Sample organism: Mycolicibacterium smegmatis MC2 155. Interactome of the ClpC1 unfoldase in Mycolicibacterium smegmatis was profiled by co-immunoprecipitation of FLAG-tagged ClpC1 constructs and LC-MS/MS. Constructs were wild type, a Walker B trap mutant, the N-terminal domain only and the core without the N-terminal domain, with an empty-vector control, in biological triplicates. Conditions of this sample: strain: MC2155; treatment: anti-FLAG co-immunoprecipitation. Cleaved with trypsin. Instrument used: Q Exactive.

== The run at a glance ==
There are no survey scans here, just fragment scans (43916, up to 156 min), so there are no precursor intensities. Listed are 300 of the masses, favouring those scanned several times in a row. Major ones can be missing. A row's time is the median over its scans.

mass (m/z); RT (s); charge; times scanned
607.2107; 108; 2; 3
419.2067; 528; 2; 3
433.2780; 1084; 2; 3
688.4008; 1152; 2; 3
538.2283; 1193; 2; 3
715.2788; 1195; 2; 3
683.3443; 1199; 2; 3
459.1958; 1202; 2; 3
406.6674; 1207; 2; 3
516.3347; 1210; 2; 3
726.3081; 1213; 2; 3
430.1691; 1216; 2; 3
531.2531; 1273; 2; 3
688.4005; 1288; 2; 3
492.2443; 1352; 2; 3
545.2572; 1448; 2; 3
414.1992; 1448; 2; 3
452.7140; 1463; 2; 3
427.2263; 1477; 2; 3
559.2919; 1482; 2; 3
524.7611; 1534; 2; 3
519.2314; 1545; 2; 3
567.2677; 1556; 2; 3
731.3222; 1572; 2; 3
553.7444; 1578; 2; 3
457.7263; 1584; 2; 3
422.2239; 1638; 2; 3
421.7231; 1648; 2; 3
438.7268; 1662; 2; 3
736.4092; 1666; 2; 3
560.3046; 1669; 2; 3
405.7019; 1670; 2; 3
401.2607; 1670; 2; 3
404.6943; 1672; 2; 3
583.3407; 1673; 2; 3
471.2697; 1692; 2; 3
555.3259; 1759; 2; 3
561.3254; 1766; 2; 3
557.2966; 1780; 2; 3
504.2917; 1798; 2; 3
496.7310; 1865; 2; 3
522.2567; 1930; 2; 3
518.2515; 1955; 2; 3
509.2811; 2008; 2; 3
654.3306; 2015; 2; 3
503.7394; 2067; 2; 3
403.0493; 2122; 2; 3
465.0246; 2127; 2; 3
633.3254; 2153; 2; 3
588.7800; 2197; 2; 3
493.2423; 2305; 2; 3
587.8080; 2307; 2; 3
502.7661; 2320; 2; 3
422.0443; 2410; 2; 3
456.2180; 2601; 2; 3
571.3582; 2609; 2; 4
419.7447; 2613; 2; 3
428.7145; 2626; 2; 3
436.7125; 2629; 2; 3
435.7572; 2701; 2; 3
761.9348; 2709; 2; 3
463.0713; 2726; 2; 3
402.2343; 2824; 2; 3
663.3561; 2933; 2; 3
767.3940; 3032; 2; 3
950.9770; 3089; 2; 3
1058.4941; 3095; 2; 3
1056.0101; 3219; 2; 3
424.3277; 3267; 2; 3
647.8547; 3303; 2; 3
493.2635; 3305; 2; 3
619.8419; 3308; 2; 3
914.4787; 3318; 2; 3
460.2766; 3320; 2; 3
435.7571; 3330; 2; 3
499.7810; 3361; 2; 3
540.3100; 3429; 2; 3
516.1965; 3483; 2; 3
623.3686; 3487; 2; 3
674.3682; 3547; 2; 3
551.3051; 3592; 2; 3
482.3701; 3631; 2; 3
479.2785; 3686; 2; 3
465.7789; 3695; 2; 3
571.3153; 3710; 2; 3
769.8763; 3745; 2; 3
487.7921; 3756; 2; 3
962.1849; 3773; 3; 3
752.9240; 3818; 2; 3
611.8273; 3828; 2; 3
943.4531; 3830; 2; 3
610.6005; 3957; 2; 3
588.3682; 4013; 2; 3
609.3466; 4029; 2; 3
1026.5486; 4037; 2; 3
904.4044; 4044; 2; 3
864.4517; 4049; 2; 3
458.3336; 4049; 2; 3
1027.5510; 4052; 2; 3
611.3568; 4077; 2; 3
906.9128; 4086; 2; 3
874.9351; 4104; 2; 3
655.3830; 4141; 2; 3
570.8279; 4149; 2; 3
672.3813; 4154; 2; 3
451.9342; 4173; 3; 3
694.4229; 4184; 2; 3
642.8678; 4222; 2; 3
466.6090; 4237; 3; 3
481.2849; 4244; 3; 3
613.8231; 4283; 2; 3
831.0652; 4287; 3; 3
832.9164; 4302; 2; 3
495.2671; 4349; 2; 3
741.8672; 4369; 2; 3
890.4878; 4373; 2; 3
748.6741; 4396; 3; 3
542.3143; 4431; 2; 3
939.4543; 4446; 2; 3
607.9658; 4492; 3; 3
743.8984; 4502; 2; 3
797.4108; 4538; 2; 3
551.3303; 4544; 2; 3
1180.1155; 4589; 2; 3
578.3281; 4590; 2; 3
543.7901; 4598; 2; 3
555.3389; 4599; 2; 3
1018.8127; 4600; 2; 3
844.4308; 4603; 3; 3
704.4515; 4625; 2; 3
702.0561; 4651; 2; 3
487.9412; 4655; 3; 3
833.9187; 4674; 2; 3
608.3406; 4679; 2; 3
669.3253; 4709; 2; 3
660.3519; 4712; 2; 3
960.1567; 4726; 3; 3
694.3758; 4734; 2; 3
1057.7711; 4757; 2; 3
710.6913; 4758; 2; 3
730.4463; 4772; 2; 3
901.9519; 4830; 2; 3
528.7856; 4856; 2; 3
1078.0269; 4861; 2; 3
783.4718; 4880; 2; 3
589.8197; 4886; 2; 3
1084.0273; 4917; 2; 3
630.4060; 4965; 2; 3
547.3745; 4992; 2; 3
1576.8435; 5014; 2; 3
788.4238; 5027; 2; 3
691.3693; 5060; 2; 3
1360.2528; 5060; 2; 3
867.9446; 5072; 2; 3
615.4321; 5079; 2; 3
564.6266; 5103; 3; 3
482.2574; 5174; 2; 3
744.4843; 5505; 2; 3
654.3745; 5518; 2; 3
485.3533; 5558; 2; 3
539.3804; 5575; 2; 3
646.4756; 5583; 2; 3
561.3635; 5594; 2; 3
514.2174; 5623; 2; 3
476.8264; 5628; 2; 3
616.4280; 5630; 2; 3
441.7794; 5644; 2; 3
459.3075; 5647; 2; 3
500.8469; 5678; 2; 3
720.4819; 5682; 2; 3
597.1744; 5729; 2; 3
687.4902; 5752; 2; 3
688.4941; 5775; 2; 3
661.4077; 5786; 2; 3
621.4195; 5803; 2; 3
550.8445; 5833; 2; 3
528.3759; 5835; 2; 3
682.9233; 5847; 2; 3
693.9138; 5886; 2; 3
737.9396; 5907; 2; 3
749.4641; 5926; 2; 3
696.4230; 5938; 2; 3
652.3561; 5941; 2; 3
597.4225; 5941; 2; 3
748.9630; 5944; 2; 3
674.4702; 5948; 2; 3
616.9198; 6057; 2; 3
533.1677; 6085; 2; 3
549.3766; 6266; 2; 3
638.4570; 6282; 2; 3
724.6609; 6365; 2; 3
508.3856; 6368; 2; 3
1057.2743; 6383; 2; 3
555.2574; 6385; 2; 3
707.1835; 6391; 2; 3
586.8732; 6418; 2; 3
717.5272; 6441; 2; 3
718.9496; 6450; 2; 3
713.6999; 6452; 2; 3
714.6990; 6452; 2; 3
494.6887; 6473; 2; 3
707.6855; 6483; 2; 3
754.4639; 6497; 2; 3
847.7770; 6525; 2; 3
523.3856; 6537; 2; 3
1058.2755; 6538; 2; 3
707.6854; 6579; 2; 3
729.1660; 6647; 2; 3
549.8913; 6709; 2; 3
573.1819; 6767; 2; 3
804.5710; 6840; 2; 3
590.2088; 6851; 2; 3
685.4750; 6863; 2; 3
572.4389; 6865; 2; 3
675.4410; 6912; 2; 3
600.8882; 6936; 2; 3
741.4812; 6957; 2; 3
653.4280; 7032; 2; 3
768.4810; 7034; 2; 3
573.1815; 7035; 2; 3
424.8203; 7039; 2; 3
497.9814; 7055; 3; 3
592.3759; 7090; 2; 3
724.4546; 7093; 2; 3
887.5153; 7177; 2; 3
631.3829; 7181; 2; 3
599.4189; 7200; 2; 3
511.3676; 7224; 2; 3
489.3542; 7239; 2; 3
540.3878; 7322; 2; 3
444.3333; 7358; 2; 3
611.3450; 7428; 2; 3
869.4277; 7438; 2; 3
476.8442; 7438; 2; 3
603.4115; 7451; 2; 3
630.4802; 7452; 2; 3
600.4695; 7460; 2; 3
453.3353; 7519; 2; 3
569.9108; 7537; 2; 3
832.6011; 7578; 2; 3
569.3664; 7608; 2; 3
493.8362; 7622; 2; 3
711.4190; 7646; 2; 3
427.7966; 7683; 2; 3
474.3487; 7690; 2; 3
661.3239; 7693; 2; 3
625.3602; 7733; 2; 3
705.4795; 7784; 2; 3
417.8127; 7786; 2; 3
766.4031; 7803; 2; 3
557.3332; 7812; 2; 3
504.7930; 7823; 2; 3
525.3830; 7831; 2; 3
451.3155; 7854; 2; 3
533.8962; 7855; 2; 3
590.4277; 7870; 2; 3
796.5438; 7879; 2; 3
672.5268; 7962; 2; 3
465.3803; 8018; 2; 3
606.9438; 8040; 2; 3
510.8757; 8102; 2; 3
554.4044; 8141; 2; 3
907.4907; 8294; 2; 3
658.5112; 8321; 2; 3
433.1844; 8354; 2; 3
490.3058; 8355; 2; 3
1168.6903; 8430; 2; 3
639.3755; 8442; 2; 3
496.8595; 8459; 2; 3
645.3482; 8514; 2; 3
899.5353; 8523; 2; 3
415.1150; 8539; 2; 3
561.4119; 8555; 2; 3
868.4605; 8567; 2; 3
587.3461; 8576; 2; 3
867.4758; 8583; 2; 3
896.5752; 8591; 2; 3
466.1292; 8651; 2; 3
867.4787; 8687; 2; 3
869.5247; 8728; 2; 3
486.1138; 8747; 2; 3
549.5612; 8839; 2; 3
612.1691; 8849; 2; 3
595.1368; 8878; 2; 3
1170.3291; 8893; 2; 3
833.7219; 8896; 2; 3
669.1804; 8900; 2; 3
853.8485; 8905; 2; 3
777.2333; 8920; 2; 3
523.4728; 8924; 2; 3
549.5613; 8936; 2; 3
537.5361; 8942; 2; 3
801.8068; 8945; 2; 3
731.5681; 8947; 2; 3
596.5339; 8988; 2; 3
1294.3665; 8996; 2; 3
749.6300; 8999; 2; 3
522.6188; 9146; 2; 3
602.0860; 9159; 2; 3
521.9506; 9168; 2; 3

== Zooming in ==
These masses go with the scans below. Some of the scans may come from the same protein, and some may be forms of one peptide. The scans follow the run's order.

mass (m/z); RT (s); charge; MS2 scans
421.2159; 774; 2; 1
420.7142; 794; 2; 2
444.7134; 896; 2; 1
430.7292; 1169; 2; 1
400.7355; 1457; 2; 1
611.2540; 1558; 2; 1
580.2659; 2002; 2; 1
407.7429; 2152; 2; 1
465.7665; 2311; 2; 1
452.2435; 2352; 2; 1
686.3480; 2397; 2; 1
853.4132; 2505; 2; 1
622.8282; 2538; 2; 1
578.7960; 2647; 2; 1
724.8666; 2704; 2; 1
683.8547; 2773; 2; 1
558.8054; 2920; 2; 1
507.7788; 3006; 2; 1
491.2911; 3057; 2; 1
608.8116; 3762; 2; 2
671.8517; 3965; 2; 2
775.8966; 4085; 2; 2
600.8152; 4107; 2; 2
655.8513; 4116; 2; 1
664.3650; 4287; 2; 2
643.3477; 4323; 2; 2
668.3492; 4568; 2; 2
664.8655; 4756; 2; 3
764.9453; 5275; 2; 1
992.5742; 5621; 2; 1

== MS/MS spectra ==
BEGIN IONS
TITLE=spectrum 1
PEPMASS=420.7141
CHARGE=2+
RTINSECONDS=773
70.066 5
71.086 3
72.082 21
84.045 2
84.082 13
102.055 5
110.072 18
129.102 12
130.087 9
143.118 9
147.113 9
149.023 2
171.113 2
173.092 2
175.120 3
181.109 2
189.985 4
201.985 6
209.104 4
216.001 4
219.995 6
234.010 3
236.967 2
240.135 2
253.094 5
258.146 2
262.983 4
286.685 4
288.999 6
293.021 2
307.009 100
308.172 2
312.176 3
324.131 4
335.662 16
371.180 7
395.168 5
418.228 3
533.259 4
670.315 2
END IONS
Top candidate: VAHDAAEK
Conf.: 0.99
Identified fragments: {"147.113": "y1", "418.228": "y4", "533.259": "y5", "670.315": "y6", "335.662": "y6(2+)", "371.180": "y7(2+)", "171.113": "b2", "308.172": "b3", "129.102": "y1-H2O", "130.087": "y1-NH3", "258.146": "y2-H2O", "143.118": "a2", "324.131": "int. AHD", "395.168": "int. AHDA", "72.082": "immonium V", "84.045": "immonium E-H2O", "84.082": "immonium K-NH3", "102.055": "immonium E", "110.072": "immonium H"}

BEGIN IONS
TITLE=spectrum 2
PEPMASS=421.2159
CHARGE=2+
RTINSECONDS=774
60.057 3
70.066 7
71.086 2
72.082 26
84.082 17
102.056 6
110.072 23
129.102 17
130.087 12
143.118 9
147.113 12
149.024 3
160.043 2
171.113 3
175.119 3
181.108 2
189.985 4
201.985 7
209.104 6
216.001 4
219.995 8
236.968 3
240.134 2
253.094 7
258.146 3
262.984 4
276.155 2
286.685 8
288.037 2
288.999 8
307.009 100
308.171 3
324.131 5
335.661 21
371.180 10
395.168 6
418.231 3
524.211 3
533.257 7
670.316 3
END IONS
Top candidate: VAHDAAEK picked at isotope +1
Conf.: 0.99
Identified fragments: {"147.113": "y1", "276.155": "y2", "418.231": "y4", "533.257": "y5", "670.316": "y6", "335.661": "y6(2+)", "371.180": "y7(2+)", "171.113": "b2", "308.171": "b3", "129.102": "y1-H2O", "130.087": "y1-NH3", "258.146": "y2-H2O", "143.118": "a2", "324.131": "int. AHD", "395.168": "int. AHDA", "72.082": "immonium V", "84.082": "immonium K-NH3", "102.056": "immonium E", "110.072": "immonium H"}

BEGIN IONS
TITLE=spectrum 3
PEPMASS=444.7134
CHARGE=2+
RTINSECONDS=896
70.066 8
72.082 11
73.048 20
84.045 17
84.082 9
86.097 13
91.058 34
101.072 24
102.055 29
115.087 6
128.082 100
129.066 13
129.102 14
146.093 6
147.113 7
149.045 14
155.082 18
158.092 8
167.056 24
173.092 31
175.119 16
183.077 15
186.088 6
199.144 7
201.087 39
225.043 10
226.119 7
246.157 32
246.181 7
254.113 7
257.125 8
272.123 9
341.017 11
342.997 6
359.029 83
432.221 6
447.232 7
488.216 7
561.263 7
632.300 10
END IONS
Top candidate: AGQAEADAR
Conf.: 0.99
Identified fragments: {"175.119": "y1", "246.157": "y2", "432.221": "y4", "561.263": "y5", "632.300": "y6", "129.066": "b2", "257.125": "b3", "158.092": "y1-NH3", "101.072": "a2", "84.045": "immonium E-H2O", "102.055": "immonium E"}

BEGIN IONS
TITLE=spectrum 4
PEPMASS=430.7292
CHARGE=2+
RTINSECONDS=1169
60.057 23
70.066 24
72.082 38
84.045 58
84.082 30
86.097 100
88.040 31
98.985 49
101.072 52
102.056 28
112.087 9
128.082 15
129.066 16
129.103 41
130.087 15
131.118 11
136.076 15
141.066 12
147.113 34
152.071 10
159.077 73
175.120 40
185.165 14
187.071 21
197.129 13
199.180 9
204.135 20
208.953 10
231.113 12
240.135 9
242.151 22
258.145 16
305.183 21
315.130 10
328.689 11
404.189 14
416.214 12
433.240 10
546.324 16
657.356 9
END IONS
Top candidate: DAQIQSAK
Conf.: 0.99
Identified fragments: {"147.113": "y1", "305.183": "y3", "433.240": "y4", "546.324": "y5", "187.071": "b2", "315.130": "b3", "129.103": "y1-H2O", "130.087": "y1-NH3", "416.214": "y4-NH3", "657.356": "y6-NH3", "328.689": "y6-H2O(2+)", "88.040": "a1", "159.077": "a2", "84.045": "immonium Q-NH3", "84.082": "immonium K-NH3", "86.097": "immonium L/I", "101.072": "immonium Q"}

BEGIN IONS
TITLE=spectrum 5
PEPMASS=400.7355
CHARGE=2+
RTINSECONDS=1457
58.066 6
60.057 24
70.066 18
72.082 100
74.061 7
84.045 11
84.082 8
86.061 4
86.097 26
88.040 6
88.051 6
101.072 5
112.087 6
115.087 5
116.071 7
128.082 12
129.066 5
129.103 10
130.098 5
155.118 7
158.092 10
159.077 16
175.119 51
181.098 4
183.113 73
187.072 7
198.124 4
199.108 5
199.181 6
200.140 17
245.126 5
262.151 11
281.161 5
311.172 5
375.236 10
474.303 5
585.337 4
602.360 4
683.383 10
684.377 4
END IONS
Top candidate: unidentified

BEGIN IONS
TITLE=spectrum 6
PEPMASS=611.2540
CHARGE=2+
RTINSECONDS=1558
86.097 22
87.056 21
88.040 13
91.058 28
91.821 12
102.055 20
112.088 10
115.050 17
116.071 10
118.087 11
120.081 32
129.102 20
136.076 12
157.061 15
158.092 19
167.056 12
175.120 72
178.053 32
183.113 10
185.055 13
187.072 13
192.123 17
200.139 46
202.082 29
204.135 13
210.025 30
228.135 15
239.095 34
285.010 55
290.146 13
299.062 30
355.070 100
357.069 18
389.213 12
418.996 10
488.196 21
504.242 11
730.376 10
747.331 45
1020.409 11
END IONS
Top candidate: SNSGEGGEDVDR
Conf.: 0.99
Identified fragments: {"175.120": "y1", "290.146": "y2", "389.213": "y3", "504.242": "y4", "747.331": "y7", "1020.409": "y10", "202.082": "b2", "158.092": "y1-NH3", "185.055": "b2-NH3", "87.056": "immonium N", "88.040": "immonium D", "102.055": "immonium E", "112.088": "immonium R-NH3"}

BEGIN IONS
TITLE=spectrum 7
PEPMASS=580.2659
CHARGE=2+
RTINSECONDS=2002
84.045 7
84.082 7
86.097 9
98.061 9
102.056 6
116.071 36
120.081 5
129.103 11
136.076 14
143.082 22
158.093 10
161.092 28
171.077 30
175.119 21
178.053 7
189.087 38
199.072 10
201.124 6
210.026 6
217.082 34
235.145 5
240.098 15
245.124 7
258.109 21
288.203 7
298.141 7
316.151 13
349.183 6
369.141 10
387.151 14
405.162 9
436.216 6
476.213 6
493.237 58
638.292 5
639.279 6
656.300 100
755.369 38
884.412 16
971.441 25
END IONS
Top candidate: STSEVYGSSSR
Conf.: 0.99
Identified fragments: {"175.119": "y1", "349.183": "y3", "436.216": "y4", "493.237": "y5", "656.300": "y6", "755.369": "y7", "884.412": "y8", "971.441": "y9", "189.087": "b2", "405.162": "b4", "158.093": "y1-NH3", "245.124": "y2-NH3", "476.213": "y5-NH3", "638.292": "y6-H2O", "639.279": "y6-NH3", "171.077": "b2-H2O", "258.109": "b3-H2O", "387.151": "b4-H2O", "161.092": "a2", "199.072": "int. SE-H2O", "217.082": "int. SE", "298.141": "int. SEV-H2O", "316.151": "int. SEV", "84.045": "immonium E-H2O", "102.056": "immonium E", "136.076": "immonium Y"}

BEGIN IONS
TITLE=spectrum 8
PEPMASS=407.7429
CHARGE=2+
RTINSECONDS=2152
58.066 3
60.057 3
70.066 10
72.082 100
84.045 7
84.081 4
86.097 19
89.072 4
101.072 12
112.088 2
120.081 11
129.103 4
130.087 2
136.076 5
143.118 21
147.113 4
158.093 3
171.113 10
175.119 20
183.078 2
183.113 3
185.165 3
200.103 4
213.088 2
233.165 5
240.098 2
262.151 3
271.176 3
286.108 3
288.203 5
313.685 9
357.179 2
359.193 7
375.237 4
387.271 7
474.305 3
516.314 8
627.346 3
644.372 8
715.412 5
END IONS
Top candidate: VAQEVIR
Conf.: 0.99
Identified fragments: {"175.119": "y1", "288.203": "y2", "387.271": "y3", "516.314": "y4", "644.372": "y5", "715.412": "y6", "171.113": "b2", "158.093": "y1-NH3", "627.346": "y5-NH3", "313.685": "y5-H2O(2+)", "143.118": "a2", "271.176": "a3", "200.103": "int. AQ", "357.179": "int. QEV", "72.082": "immonium V", "84.045": "immonium E-H2O", "86.097": "immonium L/I", "101.072": "immonium Q", "112.088": "immonium R-NH3"}

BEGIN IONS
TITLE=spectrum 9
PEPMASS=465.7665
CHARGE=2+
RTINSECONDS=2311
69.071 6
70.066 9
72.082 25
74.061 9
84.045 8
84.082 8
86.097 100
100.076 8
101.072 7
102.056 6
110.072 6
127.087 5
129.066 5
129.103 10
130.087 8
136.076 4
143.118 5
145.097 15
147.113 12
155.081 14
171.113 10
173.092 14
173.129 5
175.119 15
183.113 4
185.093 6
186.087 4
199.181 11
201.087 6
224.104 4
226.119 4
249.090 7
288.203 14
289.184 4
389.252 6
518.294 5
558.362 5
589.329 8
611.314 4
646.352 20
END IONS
Top candidate: ATAEGLVAAK
Conf.: 0.90
Identified fragments: {"147.113": "y1", "289.184": "y3", "558.362": "y6", "173.092": "b2", "129.103": "y1-H2O", "130.087": "y1-NH3", "155.081": "b2-H2O", "226.119": "b3-H2O", "145.097": "a2", "143.118": "int. GL-CO", "171.113": "int. GL", "201.087": "int. AE", "72.082": "immonium V", "74.061": "immonium T", "84.045": "immonium E-H2O", "84.082": "immonium K-NH3", "86.097": "immonium L/I", "102.056": "immonium E"}

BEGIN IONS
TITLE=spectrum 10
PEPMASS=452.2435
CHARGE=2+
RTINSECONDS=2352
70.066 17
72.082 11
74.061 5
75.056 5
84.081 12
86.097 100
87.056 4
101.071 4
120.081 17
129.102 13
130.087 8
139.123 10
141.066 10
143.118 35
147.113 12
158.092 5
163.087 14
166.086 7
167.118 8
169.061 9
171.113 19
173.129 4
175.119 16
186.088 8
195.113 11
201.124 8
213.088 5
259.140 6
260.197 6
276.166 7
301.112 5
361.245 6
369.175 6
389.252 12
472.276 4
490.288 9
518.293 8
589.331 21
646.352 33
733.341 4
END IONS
Top candidate: ANDIETLK
Conf.: 0.99
Identified fragments: {"147.113": "y1", "260.197": "y2", "361.245": "y3", "490.288": "y4", "186.088": "b2", "301.112": "b3", "129.102": "y1-H2O", "130.087": "y1-NH3", "472.276": "y4-H2O", "169.061": "b2-NH3", "158.092": "a2", "74.061": "immonium T", "84.081": "immonium K-NH3", "86.097": "immonium L/I", "87.056": "immonium N"}

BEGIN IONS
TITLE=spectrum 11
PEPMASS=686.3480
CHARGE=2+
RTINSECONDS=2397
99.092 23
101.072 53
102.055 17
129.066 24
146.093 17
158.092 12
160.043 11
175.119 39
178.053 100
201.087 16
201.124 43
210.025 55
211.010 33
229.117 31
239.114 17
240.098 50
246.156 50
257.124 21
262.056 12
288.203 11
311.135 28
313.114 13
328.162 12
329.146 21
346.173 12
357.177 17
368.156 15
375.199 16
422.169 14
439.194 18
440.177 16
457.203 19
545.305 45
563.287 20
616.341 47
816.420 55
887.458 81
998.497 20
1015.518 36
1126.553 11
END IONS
Top candidate: VEQQAEAAGIEAR
Conf.: 0.99
Identified fragments: {"175.119": "y1", "246.156": "y2", "375.199": "y3", "545.305": "y5", "616.341": "y6", "816.420": "y8", "887.458": "y9", "1015.518": "y10", "229.117": "b2", "357.177": "b3", "158.092": "y1-NH3", "998.497": "y10-NH3", "563.287": "y11-H2O(2+)", "201.124": "a2", "129.066": "int. AG", "201.087": "int. AE", "257.124": "int. QQ", "311.135": "int. QAE-H2O", "328.162": "int. QQA", "329.146": "int. QAE", "457.203": "int. EQQA", "101.072": "immonium Q", "102.055": "immonium E"}

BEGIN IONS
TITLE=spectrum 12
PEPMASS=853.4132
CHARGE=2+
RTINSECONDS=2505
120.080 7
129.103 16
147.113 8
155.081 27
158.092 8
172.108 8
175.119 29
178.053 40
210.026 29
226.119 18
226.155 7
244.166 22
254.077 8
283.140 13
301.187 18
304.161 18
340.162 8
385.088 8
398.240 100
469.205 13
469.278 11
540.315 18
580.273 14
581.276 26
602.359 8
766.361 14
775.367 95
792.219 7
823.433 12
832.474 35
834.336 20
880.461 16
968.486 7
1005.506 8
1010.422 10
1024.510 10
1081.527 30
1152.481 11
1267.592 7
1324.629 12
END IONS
Top candidate: GVPGAGGEGGSGPADAAPGPK
Conf.: 0.99
Identified fragments: {"147.113": "y1", "244.166": "y2", "301.187": "y3", "398.240": "y4", "469.278": "y5", "540.315": "y6", "823.433": "y9", "880.461": "y10", "1024.510": "y12", "1081.527": "y13", "1267.592": "y15", "1324.629": "y16", "775.367": "y19(2+)", "766.361": "y19-H2O(2+)", "129.103": "a2", "226.155": "a3", "155.081": "int. PG", "226.119": "int. PGA", "283.140": "int. PGAG", "340.162": "int. PGAGG", "469.205": "int. PGAGGE"}

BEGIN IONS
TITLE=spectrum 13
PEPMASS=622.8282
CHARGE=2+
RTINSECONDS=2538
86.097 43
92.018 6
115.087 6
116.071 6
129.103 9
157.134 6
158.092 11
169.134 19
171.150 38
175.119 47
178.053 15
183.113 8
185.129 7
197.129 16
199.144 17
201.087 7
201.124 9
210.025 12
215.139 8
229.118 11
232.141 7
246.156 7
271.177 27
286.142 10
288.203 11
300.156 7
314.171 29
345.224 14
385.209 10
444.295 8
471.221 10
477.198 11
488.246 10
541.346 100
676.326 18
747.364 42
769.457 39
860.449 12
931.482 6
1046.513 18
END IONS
Top candidate: VVDAIASTPTDR
Conf.: 0.99
Identified fragments: {"175.119": "y1", "488.246": "y4", "676.326": "y6", "747.364": "y7", "860.449": "y8", "931.482": "y9", "1046.513": "y10", "199.144": "b2", "314.171": "b3", "385.209": "b4", "158.092": "y1-NH3", "471.221": "y4-NH3", "171.150": "a2", "157.134": "int. AI-CO", "185.129": "int. AI", "286.142": "int. VDA", "300.156": "int. DAI", "86.097": "immonium L/I"}

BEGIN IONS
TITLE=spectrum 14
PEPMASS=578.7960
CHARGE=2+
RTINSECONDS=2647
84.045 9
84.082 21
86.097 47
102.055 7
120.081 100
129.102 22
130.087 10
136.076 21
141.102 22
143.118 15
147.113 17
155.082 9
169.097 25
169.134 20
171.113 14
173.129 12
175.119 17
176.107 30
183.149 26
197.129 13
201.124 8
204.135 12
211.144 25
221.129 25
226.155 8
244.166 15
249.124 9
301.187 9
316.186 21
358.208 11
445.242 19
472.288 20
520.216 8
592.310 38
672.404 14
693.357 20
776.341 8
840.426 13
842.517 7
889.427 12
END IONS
Top candidate: APVIDNDDLGK
Conf.: 0.99
Identified fragments: {"147.113": "y1", "204.135": "y2", "776.341": "y7", "889.427": "y8", "169.097": "b2", "129.102": "y1-H2O", "130.087": "y1-NH3", "592.310": "b6-H2O", "141.102": "a2", "84.082": "immonium K-NH3", "86.097": "immonium L/I"}

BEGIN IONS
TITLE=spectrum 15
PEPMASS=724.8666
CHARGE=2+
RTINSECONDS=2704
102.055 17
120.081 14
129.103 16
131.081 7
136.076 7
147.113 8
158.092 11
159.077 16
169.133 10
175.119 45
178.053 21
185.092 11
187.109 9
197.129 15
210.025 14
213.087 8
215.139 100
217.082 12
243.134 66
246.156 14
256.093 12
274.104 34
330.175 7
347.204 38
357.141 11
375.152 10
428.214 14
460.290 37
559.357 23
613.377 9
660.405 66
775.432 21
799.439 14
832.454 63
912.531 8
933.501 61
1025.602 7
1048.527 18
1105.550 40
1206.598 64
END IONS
Top candidate: IETGDTGDTVITAR
Conf.: 0.99
Identified fragments: {"175.119": "y1", "246.156": "y2", "347.204": "y3", "460.290": "y4", "559.357": "y5", "660.405": "y6", "775.432": "y7", "832.454": "y8", "933.501": "y9", "1048.527": "y10", "1105.550": "y11", "1206.598": "y12", "243.134": "b2", "158.092": "y1-NH3", "330.175": "y3-NH3", "215.139": "a2", "131.081": "int. TG-CO", "159.077": "int. TG", "217.082": "int. DT", "256.093": "int. TGD-H2O", "274.104": "int. TGD", "375.152": "int. TGDT", "102.055": "immonium E"}

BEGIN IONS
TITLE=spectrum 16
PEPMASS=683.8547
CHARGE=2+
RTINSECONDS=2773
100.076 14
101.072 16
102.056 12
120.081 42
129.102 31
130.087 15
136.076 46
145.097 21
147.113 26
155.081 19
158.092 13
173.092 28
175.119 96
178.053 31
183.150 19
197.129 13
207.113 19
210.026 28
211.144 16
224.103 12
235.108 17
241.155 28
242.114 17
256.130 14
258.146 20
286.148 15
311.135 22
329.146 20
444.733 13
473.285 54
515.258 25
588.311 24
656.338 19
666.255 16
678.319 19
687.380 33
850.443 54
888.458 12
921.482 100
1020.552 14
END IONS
Top candidate: ATSSVAYVDAVQR
Conf.: 0.99
Identified fragments: {"175.119": "y1", "473.285": "y4", "588.311": "y5", "687.380": "y6", "850.443": "y7", "921.482": "y8", "1020.552": "y9", "173.092": "b2", "158.092": "y1-NH3", "286.148": "y2-NH3", "155.081": "b2-H2O", "242.114": "b3-H2O", "329.146": "b4-H2O", "145.097": "a2", "207.113": "int. AY-CO", "235.108": "int. AY", "258.146": "int. SVA", "101.072": "immonium Q", "136.076": "immonium Y"}

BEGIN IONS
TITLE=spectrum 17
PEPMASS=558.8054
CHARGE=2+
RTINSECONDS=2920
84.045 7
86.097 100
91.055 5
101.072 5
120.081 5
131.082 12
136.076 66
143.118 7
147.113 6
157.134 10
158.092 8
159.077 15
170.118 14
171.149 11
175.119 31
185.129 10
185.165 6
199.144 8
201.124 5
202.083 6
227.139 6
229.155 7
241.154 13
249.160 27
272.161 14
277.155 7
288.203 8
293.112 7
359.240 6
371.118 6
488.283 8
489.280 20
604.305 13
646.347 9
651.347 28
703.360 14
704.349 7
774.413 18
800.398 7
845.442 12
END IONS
Top candidate: SALAAVDSLNR
Conf.: 0.99
Identified fragments: {"175.119": "y1", "489.280": "y4", "604.305": "y5", "774.413": "y7", "845.442": "y8", "159.077": "b2", "272.161": "b3", "158.092": "y1-NH3", "131.082": "a2", "157.134": "int. AL-CO", "185.129": "int. AL", "201.124": "int. SL", "86.097": "immonium L/I"}

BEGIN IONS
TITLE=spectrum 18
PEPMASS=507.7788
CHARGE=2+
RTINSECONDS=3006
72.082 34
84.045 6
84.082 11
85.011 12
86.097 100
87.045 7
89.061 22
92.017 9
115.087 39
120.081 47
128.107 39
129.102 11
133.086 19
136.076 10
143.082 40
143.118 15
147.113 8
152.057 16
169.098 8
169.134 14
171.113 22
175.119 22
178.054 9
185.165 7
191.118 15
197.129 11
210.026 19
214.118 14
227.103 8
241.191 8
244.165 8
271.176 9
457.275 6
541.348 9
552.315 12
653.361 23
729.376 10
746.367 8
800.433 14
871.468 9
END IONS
Top candidate: AAAFTTLYR picked at isotope +1
Conf.: 0.99
Identified fragments: {"175.119": "y1", "552.315": "y4", "653.361": "y5", "800.433": "y6", "871.468": "y7", "143.082": "b2", "214.118": "b3", "115.087": "a2", "86.097": "immonium L/I", "120.081": "immonium F", "136.076": "immonium Y"}

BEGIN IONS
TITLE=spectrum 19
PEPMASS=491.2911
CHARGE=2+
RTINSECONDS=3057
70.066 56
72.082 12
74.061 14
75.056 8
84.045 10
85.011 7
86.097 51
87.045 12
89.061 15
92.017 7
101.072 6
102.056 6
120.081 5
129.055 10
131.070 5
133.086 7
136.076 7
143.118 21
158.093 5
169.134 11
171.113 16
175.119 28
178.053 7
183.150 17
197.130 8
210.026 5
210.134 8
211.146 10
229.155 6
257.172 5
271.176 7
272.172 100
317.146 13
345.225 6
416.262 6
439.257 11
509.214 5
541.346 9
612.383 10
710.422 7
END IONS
Top candidate: GLTPIIDPR
Conf.: 0.25
Identified fragments: {"175.119": "y1", "272.172": "y2", "171.113": "b2", "710.422": "b7", "158.093": "y1-NH3", "143.118": "a2", "183.150": "int. PI-CO", "211.146": "int. PI", "439.257": "int. PIID", "70.066": "immonium P", "74.061": "immonium T", "86.097": "immonium L/I"}

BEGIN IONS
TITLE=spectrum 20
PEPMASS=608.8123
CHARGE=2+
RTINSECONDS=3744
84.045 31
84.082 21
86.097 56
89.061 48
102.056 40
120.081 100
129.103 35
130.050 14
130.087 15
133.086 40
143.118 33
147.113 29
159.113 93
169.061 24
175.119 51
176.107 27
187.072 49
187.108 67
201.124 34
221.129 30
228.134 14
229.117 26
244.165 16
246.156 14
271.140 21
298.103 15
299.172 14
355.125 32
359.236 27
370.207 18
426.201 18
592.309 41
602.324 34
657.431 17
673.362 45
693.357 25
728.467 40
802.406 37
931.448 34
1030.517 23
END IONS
Top candidate: SVVEEAGADLAR
Conf.: 0.99
Identified fragments: {"175.119": "y1", "246.156": "y2", "602.324": "y6", "673.362": "y7", "802.406": "y8", "931.448": "y9", "1030.517": "y10", "187.108": "b2", "159.113": "a2", "84.045": "immonium E-H2O", "86.097": "immonium L/I", "102.056": "immonium E"}

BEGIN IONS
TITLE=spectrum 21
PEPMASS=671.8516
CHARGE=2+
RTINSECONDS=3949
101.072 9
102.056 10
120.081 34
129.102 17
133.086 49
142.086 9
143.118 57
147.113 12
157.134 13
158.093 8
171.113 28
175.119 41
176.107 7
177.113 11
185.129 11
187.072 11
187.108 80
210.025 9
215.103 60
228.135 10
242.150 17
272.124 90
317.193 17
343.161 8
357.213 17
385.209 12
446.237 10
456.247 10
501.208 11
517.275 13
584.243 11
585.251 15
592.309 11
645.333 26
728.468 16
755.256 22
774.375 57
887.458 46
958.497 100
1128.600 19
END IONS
Top candidate: DVGIAIEQAEAAR
Conf.: 0.99
Identified fragments: {"175.119": "y1", "317.193": "y3", "446.237": "y4", "517.275": "y5", "645.333": "y6", "774.375": "y7", "887.458": "y8", "958.497": "y9", "1128.600": "y11", "215.103": "b2", "272.124": "b3", "385.209": "b4", "456.247": "b5", "158.093": "y1-NH3", "187.108": "a2", "357.213": "a4", "143.118": "int. GI-CO", "157.134": "int. IA-CO", "171.113": "int. GI", "185.129": "int. IA", "242.150": "int. GIA", "343.161": "int. AEAA", "101.072": "immonium Q", "102.056": "immonium E"}

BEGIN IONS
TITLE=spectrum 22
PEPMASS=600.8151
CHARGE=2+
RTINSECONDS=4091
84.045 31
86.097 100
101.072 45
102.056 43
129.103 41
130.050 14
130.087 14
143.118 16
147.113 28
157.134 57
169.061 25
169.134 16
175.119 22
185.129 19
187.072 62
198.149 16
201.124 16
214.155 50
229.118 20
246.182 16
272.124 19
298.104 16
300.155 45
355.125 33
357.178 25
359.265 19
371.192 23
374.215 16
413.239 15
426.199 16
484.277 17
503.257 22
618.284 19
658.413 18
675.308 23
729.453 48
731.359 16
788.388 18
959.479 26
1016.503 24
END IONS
Top candidate: DAALVELDQAR
Conf.: 0.95
Identified fragments: {"175.119": "y1", "374.215": "y3", "187.072": "b2", "371.192": "b4", "357.178": "y6-H2O(2+)", "169.061": "b2-H2O", "413.239": "int. ALVE", "84.045": "immonium E-H2O", "86.097": "immonium L/I", "101.072": "immonium Q", "102.056": "immonium E"}

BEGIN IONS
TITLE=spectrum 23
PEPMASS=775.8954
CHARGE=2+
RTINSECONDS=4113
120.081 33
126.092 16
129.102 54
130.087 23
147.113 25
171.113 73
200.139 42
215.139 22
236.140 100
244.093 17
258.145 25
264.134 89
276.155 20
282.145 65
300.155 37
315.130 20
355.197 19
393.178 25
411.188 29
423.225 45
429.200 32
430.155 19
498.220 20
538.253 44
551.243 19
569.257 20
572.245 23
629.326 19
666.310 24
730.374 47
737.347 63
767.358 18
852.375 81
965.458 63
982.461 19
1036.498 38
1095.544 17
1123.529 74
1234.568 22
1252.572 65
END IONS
Top candidate: EIAAALNSYTAEAAR
Conf.: 0.60
Identified fragments: {"982.461": "y9", "1095.544": "y10", "215.139": "a2"}

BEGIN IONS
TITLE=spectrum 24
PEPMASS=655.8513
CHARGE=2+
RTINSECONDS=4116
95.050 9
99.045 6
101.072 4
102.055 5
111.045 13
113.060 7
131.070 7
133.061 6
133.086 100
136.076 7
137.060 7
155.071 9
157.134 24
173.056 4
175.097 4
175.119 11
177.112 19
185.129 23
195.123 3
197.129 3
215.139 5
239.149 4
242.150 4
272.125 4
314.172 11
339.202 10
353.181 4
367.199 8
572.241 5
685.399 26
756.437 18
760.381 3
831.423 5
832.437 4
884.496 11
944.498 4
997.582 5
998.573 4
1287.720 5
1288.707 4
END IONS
Top candidate: (-17.03)-QAAILAAEAAAEAK
Conf.: 0.60
Identified fragments: {"760.381": "y8", "831.423": "y9", "944.498": "y10", "367.199": "b4", "339.202": "a4", "101.072": "immonium Q", "102.055": "immonium E"}

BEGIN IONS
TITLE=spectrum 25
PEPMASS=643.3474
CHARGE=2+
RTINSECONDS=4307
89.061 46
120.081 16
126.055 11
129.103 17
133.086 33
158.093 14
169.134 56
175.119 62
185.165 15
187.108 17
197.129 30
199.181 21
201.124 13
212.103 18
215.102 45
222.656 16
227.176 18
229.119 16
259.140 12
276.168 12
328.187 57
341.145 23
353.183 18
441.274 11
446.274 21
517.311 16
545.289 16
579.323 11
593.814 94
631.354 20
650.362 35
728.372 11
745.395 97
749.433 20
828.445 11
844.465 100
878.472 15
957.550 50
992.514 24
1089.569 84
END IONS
Top candidate: VPPNEVAVFTGR
Conf.: 0.99
Identified fragments: {"175.119": "y1", "579.323": "y5", "650.362": "y6", "749.433": "y7", "878.472": "y8", "992.514": "y9", "1089.569": "y10", "545.289": "y10(2+)", "593.814": "y11(2+)", "197.129": "b2", "158.093": "y1-NH3", "276.168": "b3-H2O", "169.134": "a2", "201.124": "int. EV-CO", "212.103": "int. PN", "229.119": "int. EV", "341.145": "int. PNE", "120.081": "immonium F"}
Likely also present: VDILVNNAGITR [z=2] - b2 215.102, b3 328.187, b4 441.274, y4 446.274, y5 517.311, y6 631.354, y7 745.395, y8 844.465, y9 957.550

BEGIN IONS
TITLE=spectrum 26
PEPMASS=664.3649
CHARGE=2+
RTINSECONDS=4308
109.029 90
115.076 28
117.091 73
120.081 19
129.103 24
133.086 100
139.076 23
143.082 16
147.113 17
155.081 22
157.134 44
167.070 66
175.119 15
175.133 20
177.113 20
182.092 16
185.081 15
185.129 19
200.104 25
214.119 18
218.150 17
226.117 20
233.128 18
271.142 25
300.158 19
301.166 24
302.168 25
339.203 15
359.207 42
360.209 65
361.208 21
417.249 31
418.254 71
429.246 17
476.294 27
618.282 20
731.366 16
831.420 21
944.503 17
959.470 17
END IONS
Top candidate: QAAILAAEAAAEAK
Conf.: 0.90
Identified fragments: {"147.113": "y1", "218.150": "y2", "831.420": "y9", "944.503": "y10", "200.104": "b2", "271.142": "b3", "129.103": "y1-H2O", "182.092": "b2-H2O"}

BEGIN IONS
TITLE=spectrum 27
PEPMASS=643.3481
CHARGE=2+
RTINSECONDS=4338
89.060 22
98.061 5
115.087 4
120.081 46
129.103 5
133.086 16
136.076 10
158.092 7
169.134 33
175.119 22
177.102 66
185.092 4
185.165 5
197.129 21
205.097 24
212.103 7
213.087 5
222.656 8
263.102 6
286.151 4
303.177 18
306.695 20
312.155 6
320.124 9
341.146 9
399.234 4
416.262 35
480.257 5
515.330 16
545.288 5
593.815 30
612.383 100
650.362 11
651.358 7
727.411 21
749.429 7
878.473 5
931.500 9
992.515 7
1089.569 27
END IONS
The same precursor as scan 25. The peaks in common include scan 25's y1, y6, y7, y8, y9, y10, y10(2+) and y11(2+).
Top candidate: VPPNEVAVFTGR
Conf.: 0.99
Identified fragments: {"175.119": "y1", "480.257": "y4", "650.362": "y6", "749.429": "y7", "878.473": "y8", "992.515": "y9", "1089.569": "y10", "545.288": "y10(2+)", "593.815": "y11(2+)", "197.129": "b2", "158.092": "y1-NH3", "169.134": "a2", "341.146": "int. PNE", "120.081": "immonium F"}

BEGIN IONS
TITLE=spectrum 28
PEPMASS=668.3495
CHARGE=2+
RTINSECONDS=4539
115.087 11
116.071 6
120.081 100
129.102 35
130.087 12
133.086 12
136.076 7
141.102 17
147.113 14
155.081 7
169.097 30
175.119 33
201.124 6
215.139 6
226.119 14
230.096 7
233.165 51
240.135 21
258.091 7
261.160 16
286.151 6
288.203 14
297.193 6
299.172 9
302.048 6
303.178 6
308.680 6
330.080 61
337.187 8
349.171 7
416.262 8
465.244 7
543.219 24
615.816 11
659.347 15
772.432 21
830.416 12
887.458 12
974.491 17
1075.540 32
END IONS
Top candidate: FLTSDLNELQR
Conf.: 0.99
Identified fragments: {"175.119": "y1", "303.178": "y2", "416.262": "y3", "659.347": "y5", "772.432": "y6", "887.458": "y7", "974.491": "y8", "1075.540": "y9", "261.160": "b2", "286.151": "y2-NH3", "233.165": "a2", "215.139": "int. LT", "120.081": "immonium F"}

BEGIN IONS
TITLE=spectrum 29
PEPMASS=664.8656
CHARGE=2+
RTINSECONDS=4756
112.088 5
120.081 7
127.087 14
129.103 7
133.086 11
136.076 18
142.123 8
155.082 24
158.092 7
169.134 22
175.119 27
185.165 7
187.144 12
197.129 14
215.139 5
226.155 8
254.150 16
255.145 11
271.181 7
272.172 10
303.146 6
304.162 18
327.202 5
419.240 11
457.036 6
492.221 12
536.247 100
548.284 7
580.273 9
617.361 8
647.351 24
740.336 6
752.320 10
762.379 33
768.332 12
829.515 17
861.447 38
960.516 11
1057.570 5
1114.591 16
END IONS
Top candidate: ITGPVVDVEFPR
Conf.: 0.99
Identified fragments: {"175.119": "y1", "272.172": "y2", "419.240": "y3", "548.284": "y4", "647.351": "y5", "762.379": "y6", "861.447": "y7", "960.516": "y8", "1114.591": "y10", "215.139": "b2", "158.092": "y1-NH3", "255.145": "y2-NH3", "197.129": "b2-H2O", "254.150": "b3-H2O", "187.144": "a2", "127.087": "int. GP-CO", "155.082": "int. GP", "112.088": "immonium R-NH3", "120.081": "immonium F"}

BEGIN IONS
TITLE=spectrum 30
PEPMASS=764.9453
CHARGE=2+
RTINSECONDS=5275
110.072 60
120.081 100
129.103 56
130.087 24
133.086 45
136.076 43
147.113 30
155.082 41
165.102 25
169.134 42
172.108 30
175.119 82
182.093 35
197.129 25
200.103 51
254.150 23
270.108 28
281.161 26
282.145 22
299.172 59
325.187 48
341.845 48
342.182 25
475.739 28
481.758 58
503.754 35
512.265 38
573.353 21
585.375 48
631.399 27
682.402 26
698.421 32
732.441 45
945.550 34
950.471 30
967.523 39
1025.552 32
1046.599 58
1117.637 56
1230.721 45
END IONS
Top candidate: QAVLATNVFPSLLR
Conf.: 0.99
Identified fragments: {"175.119": "y1", "585.375": "y5", "732.441": "y6", "945.550": "y8", "1046.599": "y9", "1117.637": "y10", "1230.721": "y11", "200.103": "b2", "299.172": "b3", "182.093": "b2-H2O", "281.161": "b3-H2O", "282.145": "b3-NH3", "172.108": "a2", "120.081": "immonium F"}

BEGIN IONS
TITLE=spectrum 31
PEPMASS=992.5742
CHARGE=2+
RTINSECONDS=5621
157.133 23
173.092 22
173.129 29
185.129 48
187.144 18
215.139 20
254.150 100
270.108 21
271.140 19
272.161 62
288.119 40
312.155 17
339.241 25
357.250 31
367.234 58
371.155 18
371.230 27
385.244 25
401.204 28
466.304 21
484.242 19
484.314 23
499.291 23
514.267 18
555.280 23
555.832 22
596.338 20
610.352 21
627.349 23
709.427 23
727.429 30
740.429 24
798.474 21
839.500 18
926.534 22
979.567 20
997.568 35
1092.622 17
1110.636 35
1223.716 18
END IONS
Top candidate: LASIVSGVAQALLTADTLAAV
Conf.: 0.99
Identified fragments: {"185.129": "b2", "272.161": "b3", "385.244": "b4", "484.314": "b5", "727.429": "b8", "798.474": "b9", "926.534": "b10", "997.568": "b11", "254.150": "b3-H2O", "367.234": "b4-H2O", "466.304": "b5-H2O", "610.352": "b7-H2O", "709.427": "b8-H2O", "979.567": "b11-H2O", "157.133": "a2", "357.250": "a4", "173.092": "int. TA", "187.144": "int. LT-CO", "215.139": "int. LT", "270.108": "int. TAD-H2O", "271.140": "int. AQA", "288.119": "int. TAD", "371.230": "int. ASIV", "401.204": "int. LTAD"}

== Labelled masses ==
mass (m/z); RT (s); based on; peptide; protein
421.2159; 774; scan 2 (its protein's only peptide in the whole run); VAHDAAEK picked at isotope +1; Na+/H+ antiporter (A0R1A5) (rests on one peptide)
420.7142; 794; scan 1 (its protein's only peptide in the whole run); VAHDAAEK; Na+/H+ antiporter (A0R1A5) (rests on one peptide)
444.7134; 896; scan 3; AGQAEADAR; Spfh domain/band 7 family protein, putative (A0QSL1)
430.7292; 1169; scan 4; DAQIQSAK; Spfh domain/band 7 family protein, putative (A0QSL1)
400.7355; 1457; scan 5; not assigned; -
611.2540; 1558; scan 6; SNSGEGGEDVDR; Ferredoxin-dependent glutamate synthase 1 (A0QXA1)
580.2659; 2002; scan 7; STSEVYGSSSR; NAD-dependent epimerase/dehydratase (I7FXC1)
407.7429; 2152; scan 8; VAQEVIR; atpD
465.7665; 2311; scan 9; ATAEGLVAAK; tsf
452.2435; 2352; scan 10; ANDIETLK; tsf
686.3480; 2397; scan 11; VEQQAEAAGIEAR; Spfh domain/band 7 family protein, putative (A0QSL1)
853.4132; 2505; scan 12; GVPGAGGEGGSGPADAAPGPK; NAD-dependent epimerase/dehydratase (I7FXC1)
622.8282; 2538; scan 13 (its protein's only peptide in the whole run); VVDAIASTPTDR; Peptidyl-prolyl cis-trans isomerase (A0QNF6) (rests on one peptide)
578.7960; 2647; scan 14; APVIDNDDLGK; Ferredoxin-dependent glutamate synthase 1 (A0QXA1)
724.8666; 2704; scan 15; IETGDTGDTVITAR; FAD dependent oxidoreductase (I7GBV1)
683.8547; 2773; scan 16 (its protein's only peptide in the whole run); ATSSVAYVDAVQR; amidase (A0R6U3) (rests on one peptide)
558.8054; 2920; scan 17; SALAAVDSLNR; NAD-dependent epimerase/dehydratase (I7FXC1)
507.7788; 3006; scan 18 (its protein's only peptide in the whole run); AAAFTTLYR picked at isotope +1; Na+/H+ antiporter (A0R1A5) (rests on one peptide)
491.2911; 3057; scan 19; GLTPIIDPR (only a guess); NAD-dependent epimerase/dehydratase (I7FXC1), if the peptide is right
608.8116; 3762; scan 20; SVVEEAGADLAR; Spfh domain/band 7 family protein, putative (A0QSL1)
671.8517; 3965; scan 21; DVGIAIEQAEAAR; Spfh domain/band 7 family protein, putative (A0QSL1)
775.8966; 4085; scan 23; EIAAALNSYTAEAAR (uncertain); Spfh domain/band 7 family protein, putative (A0QSL1), if the peptide is right
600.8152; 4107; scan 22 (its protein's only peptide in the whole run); DAALVELDQAR; Uncharacterized protein (A0R095) (rests on one peptide)
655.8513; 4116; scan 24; (-17.03)-QAAILAAEAAAEAK (uncertain); Spfh domain/band 7 family protein, putative (A0QSL1), if the peptide is right
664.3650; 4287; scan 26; QAAILAAEAAAEAK; Spfh domain/band 7 family protein, putative (A0QSL1)
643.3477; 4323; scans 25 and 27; VPPNEVAVFTGR; Spfh domain/band 7 family protein, putative (A0QSL1)
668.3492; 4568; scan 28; FLTSDLNELQR; Spfh domain/band 7 family protein, putative (A0QSL1)
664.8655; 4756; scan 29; ITGPVVDVEFPR; atpD
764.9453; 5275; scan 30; QAVLATNVFPSLLR; FAD dependent oxidoreductase (I7GBV1)
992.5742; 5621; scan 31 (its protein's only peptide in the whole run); LASIVSGVAQALLTADTLAAV; ahpD (rests on one peptide)

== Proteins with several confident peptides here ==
- Scans 1, 2 and 18: 2 peptides of Na+/H+ antiporter (MSMEG_4682, A0R1A5). These scans cover residues 460-467 and 512-520 of its 566 residues.
- Scans 3, 4, 11, 20, 21, 25, 26, 27 and 28: 8 peptides of Spfh domain/band 7 family protein, putative (MSMEG_1517, A0QSL1). These scans cover residues 32-43, 112-122, 154-165, 210-217, 272-284, 327-340, 343-351 and 389-401 of its 526 residues. Scans 23 and 24 may belong here too.
- Scans 6 and 14: 2 peptides of Ferredoxin-dependent glutamate synthase 1 (MSMEG_3225, A0QXA1). These scans cover residues 565-575 and 914-925 of its 1518 residues.
- Scans 7, 12 and 17: 3 peptides of NAD-dependent epimerase/dehydratase (MSMEI_0922, I7FXC1). These scans cover residues 13-33, 150-160 and 289-299 of its 375 residues. Scan 19 may belong here too.
- Scans 8 and 29: 2 peptides of ATP synthase subunit beta (atpD, A0R200). These scans cover residues 15-26 and 368-374 of its 475 residues.
- Scans 9 and 10: 2 peptides of Elongation factor Ts (tsf, A0QVB9). These scans cover residues 56-65 and 101-108 of its 275 residues.
- Scans 15 and 30: 2 peptides of FAD dependent oxidoreductase (MSMEI_3576, I7GBV1). These scans cover residues 240-267 of its 479 residues.